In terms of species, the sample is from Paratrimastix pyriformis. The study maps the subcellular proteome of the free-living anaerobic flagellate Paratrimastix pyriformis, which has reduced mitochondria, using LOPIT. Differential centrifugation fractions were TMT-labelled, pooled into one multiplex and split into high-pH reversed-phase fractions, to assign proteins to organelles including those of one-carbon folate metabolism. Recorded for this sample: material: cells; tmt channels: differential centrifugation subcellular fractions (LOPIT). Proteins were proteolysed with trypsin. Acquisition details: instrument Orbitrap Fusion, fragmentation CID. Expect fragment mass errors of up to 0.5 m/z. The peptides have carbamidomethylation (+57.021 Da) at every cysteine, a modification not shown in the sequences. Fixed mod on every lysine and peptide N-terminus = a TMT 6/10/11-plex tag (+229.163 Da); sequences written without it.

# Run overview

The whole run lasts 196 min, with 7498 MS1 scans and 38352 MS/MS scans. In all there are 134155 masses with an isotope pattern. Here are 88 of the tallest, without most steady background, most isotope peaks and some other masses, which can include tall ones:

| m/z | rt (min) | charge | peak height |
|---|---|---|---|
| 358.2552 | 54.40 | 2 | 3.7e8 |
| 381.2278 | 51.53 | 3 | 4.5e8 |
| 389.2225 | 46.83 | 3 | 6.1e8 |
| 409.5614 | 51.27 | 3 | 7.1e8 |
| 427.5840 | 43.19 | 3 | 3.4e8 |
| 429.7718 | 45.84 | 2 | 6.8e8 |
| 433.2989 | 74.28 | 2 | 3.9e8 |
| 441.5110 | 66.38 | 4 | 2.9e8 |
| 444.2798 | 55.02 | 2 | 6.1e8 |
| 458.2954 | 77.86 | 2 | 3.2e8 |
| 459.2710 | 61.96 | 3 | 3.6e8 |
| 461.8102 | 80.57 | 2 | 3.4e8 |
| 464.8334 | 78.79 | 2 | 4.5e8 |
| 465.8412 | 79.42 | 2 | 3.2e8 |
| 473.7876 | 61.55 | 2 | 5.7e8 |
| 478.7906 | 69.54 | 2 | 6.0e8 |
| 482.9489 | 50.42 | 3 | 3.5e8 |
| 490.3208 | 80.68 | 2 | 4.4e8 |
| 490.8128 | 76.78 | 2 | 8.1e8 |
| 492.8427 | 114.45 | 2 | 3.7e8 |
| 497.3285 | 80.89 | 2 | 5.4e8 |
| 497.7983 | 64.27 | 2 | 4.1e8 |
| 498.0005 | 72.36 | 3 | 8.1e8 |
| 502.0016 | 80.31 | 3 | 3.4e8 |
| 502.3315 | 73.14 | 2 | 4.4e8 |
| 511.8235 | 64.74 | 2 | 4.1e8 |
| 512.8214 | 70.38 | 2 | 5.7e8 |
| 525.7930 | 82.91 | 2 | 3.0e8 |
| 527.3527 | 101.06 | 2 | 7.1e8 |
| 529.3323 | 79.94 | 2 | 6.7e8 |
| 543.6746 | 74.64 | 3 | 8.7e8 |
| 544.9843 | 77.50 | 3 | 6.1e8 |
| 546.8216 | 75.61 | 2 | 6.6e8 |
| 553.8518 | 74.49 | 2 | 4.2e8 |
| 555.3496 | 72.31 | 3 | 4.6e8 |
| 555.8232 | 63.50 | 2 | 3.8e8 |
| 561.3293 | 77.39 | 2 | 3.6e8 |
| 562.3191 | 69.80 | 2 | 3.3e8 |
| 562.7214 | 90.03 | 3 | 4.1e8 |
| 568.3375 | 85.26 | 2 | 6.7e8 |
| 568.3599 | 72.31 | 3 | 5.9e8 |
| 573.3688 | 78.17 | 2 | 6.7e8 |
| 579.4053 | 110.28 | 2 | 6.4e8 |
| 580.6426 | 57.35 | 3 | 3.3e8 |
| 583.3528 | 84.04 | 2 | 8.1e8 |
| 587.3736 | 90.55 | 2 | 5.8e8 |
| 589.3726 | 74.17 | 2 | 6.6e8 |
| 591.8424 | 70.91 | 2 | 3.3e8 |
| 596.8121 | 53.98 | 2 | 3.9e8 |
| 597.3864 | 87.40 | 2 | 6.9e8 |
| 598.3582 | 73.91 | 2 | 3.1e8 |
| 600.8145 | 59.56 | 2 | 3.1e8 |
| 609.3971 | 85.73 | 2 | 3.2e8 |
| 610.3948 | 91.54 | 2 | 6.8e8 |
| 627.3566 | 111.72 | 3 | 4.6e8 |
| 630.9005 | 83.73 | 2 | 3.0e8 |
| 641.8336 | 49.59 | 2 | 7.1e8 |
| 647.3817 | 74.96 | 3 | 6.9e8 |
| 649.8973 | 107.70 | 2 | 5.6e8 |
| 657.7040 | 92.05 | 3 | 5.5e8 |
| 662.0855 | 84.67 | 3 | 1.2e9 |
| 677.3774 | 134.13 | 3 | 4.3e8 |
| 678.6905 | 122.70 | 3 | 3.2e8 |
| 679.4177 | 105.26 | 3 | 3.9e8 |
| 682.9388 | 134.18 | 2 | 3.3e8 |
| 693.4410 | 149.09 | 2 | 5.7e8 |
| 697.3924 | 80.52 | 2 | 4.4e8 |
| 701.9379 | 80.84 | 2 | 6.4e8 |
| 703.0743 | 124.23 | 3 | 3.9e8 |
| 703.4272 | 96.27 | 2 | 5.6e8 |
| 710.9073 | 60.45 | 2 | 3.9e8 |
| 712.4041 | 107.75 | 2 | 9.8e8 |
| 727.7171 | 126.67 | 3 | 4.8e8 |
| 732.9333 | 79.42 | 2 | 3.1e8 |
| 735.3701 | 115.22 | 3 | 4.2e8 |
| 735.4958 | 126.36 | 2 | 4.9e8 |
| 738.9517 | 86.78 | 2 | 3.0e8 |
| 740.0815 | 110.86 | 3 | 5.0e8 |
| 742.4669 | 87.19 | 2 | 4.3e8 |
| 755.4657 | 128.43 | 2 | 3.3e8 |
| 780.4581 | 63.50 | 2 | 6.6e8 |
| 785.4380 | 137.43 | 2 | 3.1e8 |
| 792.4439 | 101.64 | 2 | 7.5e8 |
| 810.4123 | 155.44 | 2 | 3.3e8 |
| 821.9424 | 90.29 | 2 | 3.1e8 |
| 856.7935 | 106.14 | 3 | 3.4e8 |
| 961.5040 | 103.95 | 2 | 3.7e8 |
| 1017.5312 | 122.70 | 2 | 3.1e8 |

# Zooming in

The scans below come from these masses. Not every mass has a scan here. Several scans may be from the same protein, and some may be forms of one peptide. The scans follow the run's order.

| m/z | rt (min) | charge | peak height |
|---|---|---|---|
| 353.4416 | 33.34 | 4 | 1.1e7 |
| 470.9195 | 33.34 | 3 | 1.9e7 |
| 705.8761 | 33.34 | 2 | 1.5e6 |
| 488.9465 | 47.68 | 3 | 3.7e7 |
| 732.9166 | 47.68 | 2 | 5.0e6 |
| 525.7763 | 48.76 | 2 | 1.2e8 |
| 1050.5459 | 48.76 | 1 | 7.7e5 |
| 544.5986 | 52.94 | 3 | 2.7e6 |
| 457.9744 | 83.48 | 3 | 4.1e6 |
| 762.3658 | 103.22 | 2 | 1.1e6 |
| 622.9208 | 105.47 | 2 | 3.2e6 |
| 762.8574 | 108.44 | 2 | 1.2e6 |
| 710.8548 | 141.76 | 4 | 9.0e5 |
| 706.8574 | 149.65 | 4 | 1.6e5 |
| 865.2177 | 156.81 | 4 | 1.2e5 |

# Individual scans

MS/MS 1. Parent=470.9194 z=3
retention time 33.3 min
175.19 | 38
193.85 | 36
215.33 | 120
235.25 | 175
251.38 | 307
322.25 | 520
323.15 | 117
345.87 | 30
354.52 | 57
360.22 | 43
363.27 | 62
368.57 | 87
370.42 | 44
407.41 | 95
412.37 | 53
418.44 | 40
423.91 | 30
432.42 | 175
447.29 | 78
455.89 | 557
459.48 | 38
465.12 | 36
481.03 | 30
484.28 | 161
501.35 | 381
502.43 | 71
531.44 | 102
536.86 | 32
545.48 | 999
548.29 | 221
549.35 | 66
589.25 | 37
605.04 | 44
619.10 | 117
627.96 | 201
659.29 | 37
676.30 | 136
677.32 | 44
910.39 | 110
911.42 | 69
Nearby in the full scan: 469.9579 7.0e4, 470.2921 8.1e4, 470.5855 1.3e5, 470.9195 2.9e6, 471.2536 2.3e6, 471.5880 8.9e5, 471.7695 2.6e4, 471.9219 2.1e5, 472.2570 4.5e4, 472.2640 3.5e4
Interpreted peaks: 175.19 is y1, 193.85 is b1++, 251.38 is b2++, 322.25 is y2, 368.57 is b4++, 407.41 is y6++, 432.42 is b5++, 455.89 is y7++, 481.03 is b6++, 484.28 is b2-NH3, 501.35 is b2, 502.43 is b2 isotope, 545.48 is b7++, 548.29 is y4, 549.35 is y4 isotope, 619.10 is b8++, 659.29 is y5-NH3, 676.30 is y5, 677.32 is y5 isotope, 910.39 is y7, 911.42 is y7 isotope
Putative peptide: RDPHQPEFR
Certainty: firm
Source protein: Glutamate dehydrogenase (PAPYR_6291, A0ABQ8UHX7)

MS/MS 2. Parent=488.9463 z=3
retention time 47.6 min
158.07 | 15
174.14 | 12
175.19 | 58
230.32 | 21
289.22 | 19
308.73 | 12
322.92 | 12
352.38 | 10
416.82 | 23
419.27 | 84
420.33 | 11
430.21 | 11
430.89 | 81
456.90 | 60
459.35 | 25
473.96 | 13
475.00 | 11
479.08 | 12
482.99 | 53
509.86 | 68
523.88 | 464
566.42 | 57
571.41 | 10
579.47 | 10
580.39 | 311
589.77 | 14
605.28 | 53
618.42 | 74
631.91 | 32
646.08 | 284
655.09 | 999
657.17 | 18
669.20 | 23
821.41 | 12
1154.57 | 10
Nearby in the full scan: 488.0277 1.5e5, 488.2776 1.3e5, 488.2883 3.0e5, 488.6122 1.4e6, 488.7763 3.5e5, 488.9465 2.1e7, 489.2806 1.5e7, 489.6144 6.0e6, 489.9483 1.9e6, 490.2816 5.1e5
Interpreted peaks: 175.19 is y1, 419.27 is y3, 420.33 is y3 isotope, 430.89 is b4++, 459.35 is b5++, 482.99 is precursor-H2O+++, 523.88 is b6++, 580.39 is b7++, 605.28 is y5, 646.08 is b8++, 821.41 is y7
Putative peptide: GKSEGEIMR
Certainty: firm
Source protein: a variant or close relative of Glutamate dehydrogenase (PAPYR_6291, A0ABQ8UHX7)

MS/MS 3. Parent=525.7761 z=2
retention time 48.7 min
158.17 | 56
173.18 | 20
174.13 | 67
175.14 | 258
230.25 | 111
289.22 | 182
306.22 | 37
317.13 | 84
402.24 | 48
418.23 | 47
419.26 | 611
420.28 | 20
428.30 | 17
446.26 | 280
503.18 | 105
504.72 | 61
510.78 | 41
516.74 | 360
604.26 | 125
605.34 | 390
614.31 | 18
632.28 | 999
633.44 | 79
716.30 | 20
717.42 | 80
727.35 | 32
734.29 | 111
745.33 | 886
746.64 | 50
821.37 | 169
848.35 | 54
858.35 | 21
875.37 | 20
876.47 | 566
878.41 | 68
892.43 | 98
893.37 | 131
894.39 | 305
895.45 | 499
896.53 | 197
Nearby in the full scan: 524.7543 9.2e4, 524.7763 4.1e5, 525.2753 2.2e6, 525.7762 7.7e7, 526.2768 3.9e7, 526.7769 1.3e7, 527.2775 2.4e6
Against scan 2, this peptide measures about 414.28 Da lighter. Shared peaks include that scan's y1, y3 and y5.
Interpreted peaks: 158.17 is y1-NH3, 175.14 is y1, 289.22 is a1, 306.22 is y2, 317.13 is b1, 402.24 is y3-NH3, 418.23 is a2, 419.26 is y3, 420.28 is y3 isotope, 428.30 is b2-H2O, 446.26 is b2, 503.18 is b3, 516.74 is precursor-H2O++, 604.26 is a4, 605.34 is y5, 614.31 is b4-H2O, 632.28 is b4, 633.44 is b4 isotope, 716.30 is y6-H2O, 727.35 is b5-H2O, 734.29 is y6, 745.33 is b5, 848.35 is a6, 858.35 is b6-H2O, 876.47 is b6
Putative peptide: SEGEIMR
Certainty: firm
Source protein: a variant or close relative of Glutamate dehydrogenase (PAPYR_6291, A0ABQ8UHX7)

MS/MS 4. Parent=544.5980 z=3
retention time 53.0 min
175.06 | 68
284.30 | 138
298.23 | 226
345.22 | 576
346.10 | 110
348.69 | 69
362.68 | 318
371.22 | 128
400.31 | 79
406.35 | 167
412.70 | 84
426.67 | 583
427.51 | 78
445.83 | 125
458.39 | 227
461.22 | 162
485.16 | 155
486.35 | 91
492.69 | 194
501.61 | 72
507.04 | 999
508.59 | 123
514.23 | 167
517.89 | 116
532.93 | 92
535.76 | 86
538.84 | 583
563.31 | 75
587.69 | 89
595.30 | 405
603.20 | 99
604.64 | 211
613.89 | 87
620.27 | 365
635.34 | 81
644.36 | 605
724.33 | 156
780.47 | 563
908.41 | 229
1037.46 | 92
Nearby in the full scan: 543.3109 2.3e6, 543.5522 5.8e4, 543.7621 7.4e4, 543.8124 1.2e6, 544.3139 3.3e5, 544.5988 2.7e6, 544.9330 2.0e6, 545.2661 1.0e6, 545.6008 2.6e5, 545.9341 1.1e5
Interpreted peaks: 175.06 is y1, 298.23 is b3++, 345.22 is b1, 362.68 is b4++, 406.35 is y3, 426.67 is b5++, 445.83 is y7-H2O++, 458.39 is b2, 507.04 is y4 or b6++, 538.84 is precursor-H2O+++, 563.31 is b7++, 587.69 is y9++, 595.30 is b3, 613.89 is b8++, 620.27 is y5, 635.34 is y10-H2O++, 644.36 is y10++, 724.33 is b4, 780.47 is y6, 908.41 is y7, 1037.46 is y8
Putative peptide: DIHEQCLTACR
Certainty: firm
Source protein: a variant or close relative of Glutamate dehydrogenase (PAPYR_6291, A0ABQ8UHX7)

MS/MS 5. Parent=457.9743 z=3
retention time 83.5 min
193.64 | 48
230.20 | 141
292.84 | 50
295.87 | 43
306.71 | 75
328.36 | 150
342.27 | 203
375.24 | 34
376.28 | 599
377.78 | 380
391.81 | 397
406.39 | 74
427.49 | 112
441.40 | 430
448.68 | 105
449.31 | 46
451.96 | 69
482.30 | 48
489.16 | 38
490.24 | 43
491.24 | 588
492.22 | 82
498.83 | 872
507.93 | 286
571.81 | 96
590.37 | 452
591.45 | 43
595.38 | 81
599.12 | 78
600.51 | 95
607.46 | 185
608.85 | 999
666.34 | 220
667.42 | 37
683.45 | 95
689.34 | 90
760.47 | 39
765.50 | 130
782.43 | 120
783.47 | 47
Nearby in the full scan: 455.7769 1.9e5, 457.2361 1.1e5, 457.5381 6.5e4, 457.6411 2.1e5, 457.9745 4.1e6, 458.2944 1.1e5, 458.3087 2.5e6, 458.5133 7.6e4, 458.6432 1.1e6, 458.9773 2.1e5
Interpreted peaks: 193.64 is b1++, 295.87 is y3++, 306.71 is b3++, 342.27 is b4++, 376.28 is y1, 391.81 is b5++, 441.40 is b6++, 451.96 is precursor-H2O+++, 482.30 is b2-NH3, 491.24 is y2, 492.22 is y2 isotope, 498.83 is b7++, 590.37 is y3, 591.45 is y3 isotope, 595.38 is b3-NH3, 683.45 is b4, 689.34 is y4, 760.47 is y5, 765.50 is b5-NH3, 782.43 is b5, 783.47 is b5 isotope
Putative peptide: RLLAVVDK
Certainty: firm
Source protein: Glutamate dehydrogenase (PAPYR_6291, A0ABQ8UHX7)

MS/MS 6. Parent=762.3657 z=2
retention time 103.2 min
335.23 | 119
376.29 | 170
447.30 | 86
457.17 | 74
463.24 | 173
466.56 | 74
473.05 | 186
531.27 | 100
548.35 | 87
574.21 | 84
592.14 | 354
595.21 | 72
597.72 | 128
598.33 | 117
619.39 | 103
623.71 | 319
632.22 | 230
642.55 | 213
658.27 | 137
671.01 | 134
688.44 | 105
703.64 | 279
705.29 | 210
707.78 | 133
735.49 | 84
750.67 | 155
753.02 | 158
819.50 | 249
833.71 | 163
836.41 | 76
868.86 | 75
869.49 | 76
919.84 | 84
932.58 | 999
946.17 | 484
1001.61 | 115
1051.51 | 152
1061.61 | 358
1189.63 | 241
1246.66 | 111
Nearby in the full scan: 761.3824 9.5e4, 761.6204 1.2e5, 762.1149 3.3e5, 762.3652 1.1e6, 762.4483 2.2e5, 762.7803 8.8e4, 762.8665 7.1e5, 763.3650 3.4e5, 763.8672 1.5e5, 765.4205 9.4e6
Interpreted peaks: 335.23 is y3, 463.24 is y4, 574.21 is y5-H2O, 592.14 is y5, 688.44 is b4, 705.29 is y6, 819.50 is b5, 836.41 is y7, 932.58 is b6, 1061.61 is b7, 1189.63 is b8, 1246.66 is b9
Putative peptide: VCQAMIEQGCV
Certainty: firm
Source protein: a variant or close relative of Glutamate dehydrogenase (PAPYR_6291, A0ABQ8UHX7)

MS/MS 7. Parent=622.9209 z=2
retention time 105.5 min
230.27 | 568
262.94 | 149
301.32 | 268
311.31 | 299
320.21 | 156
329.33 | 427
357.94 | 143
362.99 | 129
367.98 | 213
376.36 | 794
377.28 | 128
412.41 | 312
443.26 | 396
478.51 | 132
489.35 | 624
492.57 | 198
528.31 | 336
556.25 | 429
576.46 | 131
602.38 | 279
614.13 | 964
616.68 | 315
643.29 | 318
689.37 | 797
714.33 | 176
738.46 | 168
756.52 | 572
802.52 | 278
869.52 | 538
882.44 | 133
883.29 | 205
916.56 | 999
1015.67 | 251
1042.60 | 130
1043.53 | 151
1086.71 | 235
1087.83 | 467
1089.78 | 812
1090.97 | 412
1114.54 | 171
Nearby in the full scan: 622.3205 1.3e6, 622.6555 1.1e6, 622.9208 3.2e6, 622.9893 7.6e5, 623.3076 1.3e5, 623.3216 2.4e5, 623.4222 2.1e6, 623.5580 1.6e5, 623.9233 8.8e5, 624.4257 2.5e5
Interpreted peaks: 301.32 is a1, 329.33 is b1, 376.36 is y1, 377.28 is y1 isotope, 443.26 is b2, 489.35 is y2, 528.31 is a3, 556.25 is b3, 602.38 is y3, 614.13 is precursor-H2O++, 643.29 is b4, 689.37 is y4, 738.46 is b5-H2O, 756.52 is b5, 802.52 is y5, 869.52 is b6, 916.56 is y6
Putative peptide: VNLSIIK
Certainty: firm
Source protein: a variant or close relative of Glutamate dehydrogenase (PAPYR_6291, A0ABQ8UHX7)

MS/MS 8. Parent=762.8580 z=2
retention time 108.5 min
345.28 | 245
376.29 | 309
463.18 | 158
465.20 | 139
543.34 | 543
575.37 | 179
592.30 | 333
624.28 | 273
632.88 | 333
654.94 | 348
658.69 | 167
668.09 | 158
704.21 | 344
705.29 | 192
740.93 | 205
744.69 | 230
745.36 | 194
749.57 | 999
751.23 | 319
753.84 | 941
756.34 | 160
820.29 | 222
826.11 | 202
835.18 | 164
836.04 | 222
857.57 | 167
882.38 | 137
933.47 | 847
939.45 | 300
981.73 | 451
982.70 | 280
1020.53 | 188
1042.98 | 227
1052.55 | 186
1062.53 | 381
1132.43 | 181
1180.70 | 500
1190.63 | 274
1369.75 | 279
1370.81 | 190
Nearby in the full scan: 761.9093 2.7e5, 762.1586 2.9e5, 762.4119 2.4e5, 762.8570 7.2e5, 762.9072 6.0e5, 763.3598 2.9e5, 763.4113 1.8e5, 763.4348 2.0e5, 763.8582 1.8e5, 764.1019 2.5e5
Interpreted peaks: 463.18 is y4, 592.30 is y5, 753.84 is precursor-H2O++, 820.29 is b5, 933.47 is b6, 1062.53 is b7, 1190.63 is b8
Putative peptide: VCQ[+0.9840]AMIEQGCV
Certainty: good
Source protein: a variant or close relative of Glutamate dehydrogenase (PAPYR_6291, A0ABQ8UHX7)

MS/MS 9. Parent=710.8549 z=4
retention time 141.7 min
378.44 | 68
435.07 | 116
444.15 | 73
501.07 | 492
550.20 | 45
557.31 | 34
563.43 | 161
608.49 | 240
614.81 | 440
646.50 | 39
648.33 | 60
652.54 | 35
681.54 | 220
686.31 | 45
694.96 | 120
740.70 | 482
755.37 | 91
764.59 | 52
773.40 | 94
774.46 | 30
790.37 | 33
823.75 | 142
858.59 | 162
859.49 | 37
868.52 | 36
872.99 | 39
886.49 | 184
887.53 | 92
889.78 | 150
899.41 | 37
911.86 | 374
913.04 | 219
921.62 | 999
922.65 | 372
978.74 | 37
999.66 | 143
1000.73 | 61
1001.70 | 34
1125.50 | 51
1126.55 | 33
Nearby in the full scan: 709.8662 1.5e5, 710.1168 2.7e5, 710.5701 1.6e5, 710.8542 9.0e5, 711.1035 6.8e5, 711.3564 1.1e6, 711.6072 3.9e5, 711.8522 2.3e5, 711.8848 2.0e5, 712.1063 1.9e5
Interpreted peaks: 550.20 is y4, 557.31 is b3, 563.43 is y9++, 614.81 is y15+++, 648.33 is y5-NH3, 652.54 is y16+++, 681.54 is y11++, 686.31 is b4, 740.70 is b11++, 755.37 is b5-H2O, 773.40 is b5, 774.46 is b5 isotope, 823.75 is y13++, 858.59 is b13++, 868.52 is b6-H2O, 872.99 is y14++, 886.49 is b6, 887.53 is b6 isotope, 899.41 is y7, 921.62 is y15++, 999.66 is b7, 1000.73 is b7 isotope, 1125.50 is y9, 1126.55 is y9 isotope
Putative peptide: EVVESLIPVFDVHPEYADVM[+15.9949]ER and a sodium ion in place of a proton (+21.982 Da), position not fixed by the fragments
Certainty: good
Source protein: Glutamate dehydrogenase (PAPYR_6291, A0ABQ8UHX7)

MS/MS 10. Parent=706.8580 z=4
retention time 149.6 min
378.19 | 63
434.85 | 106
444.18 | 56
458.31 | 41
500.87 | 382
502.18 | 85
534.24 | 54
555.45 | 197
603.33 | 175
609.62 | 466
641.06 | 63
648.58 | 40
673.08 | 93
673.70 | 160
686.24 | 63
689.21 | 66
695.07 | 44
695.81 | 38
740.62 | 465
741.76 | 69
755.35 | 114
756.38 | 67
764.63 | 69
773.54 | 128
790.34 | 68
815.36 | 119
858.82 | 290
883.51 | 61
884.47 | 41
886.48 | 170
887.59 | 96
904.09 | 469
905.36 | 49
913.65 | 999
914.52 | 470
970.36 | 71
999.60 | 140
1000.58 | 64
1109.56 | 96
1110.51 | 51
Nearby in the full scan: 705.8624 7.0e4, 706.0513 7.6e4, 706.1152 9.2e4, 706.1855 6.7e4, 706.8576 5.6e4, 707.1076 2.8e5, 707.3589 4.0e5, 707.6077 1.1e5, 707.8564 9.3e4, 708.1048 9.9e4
Relative to scan 9, the neutral mass is about 15.99 Da lighter. Shared peaks include scan 9's b4, b5, b6, b7, b11++ and b13++. Shifted by that mass, divided by the ion's charge: scan 9's y4 to 534.24, y7 to 883.51, y9 to 1109.56, y9++ to 555.45, y11++ to 673.70.
Interpreted peaks: 458.31 is b2, 534.24 is y4, 555.45 is y9++, 609.62 is y15+++, 673.70 is y11++, 686.24 is b4, 740.62 is b11++, 755.35 is b5-H2O, 756.38 is b5-H2O isotope, 773.54 is b5, 815.36 is y13++, 858.82 is b13++, 883.51 is y7, 884.47 is y7 isotope, 886.48 is b6, 887.59 is b6 isotope, 913.65 is y15++, 999.60 is b7, 1000.58 is b7 isotope, 1109.56 is y9, 1110.51 is y9 isotope
Putative peptide: EVVESLIPVFDVHPEYADVMER and a sodium ion in place of a proton (+21.982 Da), position not fixed by the fragments
Certainty: good
Source protein: Glutamate dehydrogenase (PAPYR_6291, A0ABQ8UHX7)

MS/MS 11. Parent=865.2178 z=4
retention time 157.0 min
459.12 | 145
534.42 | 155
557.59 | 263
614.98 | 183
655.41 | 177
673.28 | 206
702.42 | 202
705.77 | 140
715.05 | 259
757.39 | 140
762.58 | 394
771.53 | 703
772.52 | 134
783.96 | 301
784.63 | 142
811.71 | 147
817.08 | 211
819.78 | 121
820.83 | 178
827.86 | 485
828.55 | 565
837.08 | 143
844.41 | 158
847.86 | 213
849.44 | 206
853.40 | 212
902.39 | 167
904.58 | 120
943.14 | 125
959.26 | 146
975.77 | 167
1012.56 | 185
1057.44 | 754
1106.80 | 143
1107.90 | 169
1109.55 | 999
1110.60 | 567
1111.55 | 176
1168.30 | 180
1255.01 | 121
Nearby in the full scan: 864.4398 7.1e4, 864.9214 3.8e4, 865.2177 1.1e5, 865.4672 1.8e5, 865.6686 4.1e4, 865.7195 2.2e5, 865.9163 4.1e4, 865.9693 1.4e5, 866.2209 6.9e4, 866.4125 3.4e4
Relative to scan 10, the neutral mass is about 633.44 Da heavier. Shared peaks include scan 10's y4, y9 and y11++. Moved by the same mass, divided by the ion's charge: that scan's b11++ to 1057.44 (b15++ here).
Interpreted peaks: 534.42 is y4, 557.59 is b6++, 673.28 is y11++, 715.05 is b9++, 771.53 is b10++, 783.96 is b17+++, 827.86 is b11++, 902.39 is y15++, 959.26 is y16++, 975.77 is b22+++, 1012.56 is y8, 1057.44 is b15++, 1106.80 is b16++, 1109.55 is y9, 1110.60 is y9 isotope
Putative peptide: QAVKEVVESLIPVFDVHPEYADVMER
Certainty: good
Source protein: Glutamate dehydrogenase (PAPYR_6291, A0ABQ8UHX7)

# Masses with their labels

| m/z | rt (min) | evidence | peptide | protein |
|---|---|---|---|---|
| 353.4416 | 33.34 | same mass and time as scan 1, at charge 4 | RDPHQPEFR | Glutamate dehydrogenase (A0ABQ8UHX7) |
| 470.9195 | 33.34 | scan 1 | RDPHQPEFR | Glutamate dehydrogenase (A0ABQ8UHX7) |
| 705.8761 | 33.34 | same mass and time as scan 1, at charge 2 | RDPHQPEFR | Glutamate dehydrogenase (A0ABQ8UHX7) |
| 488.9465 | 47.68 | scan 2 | GKSEGEIMR | a variant or close relative of Glutamate dehydrogenase (A0ABQ8UHX7) |
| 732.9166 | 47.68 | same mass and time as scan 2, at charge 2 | GKSEGEIMR | a variant or close relative of Glutamate dehydrogenase (A0ABQ8UHX7) |
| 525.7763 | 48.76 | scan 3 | SEGEIMR | a variant or close relative of Glutamate dehydrogenase (A0ABQ8UHX7) |
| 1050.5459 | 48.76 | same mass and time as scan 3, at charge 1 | SEGEIMR | a variant or close relative of Glutamate dehydrogenase (A0ABQ8UHX7) |
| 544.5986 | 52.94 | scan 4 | DIHEQCLTACR | a variant or close relative of Glutamate dehydrogenase (A0ABQ8UHX7) |
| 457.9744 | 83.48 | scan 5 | RLLAVVDK | Glutamate dehydrogenase (A0ABQ8UHX7) |
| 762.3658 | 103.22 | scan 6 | VCQAMIEQGCV | a variant or close relative of Glutamate dehydrogenase (A0ABQ8UHX7) |
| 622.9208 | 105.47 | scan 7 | VNLSIIK | a variant or close relative of Glutamate dehydrogenase (A0ABQ8UHX7) |
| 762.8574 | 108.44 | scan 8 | VCQ[+0.9840]AMIEQGCV | a variant or close relative of Glutamate dehydrogenase (A0ABQ8UHX7) |
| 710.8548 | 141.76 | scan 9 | EVVESLIPVFDVHPEYADVM[+15.9949]ER with a sodium ion in place of a proton (+21.982 Da); the site is not settled | Glutamate dehydrogenase (A0ABQ8UHX7) |
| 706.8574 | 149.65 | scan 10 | EVVESLIPVFDVHPEYADVMER plus a sodium ion in place of a proton (+21.982 Da), site not determined | Glutamate dehydrogenase (A0ABQ8UHX7) |
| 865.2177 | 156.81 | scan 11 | QAVKEVVESLIPVFDVHPEYADVMER | Glutamate dehydrogenase (A0ABQ8UHX7) |

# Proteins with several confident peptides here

- Scans 1, 2, 3, 4, 5, 6, 7, 8, 9, 10 and 11: 9 peptides of Glutamate dehydrogenase (PAPYR_6291, A0ABQ8UHX7) or of its close relatives.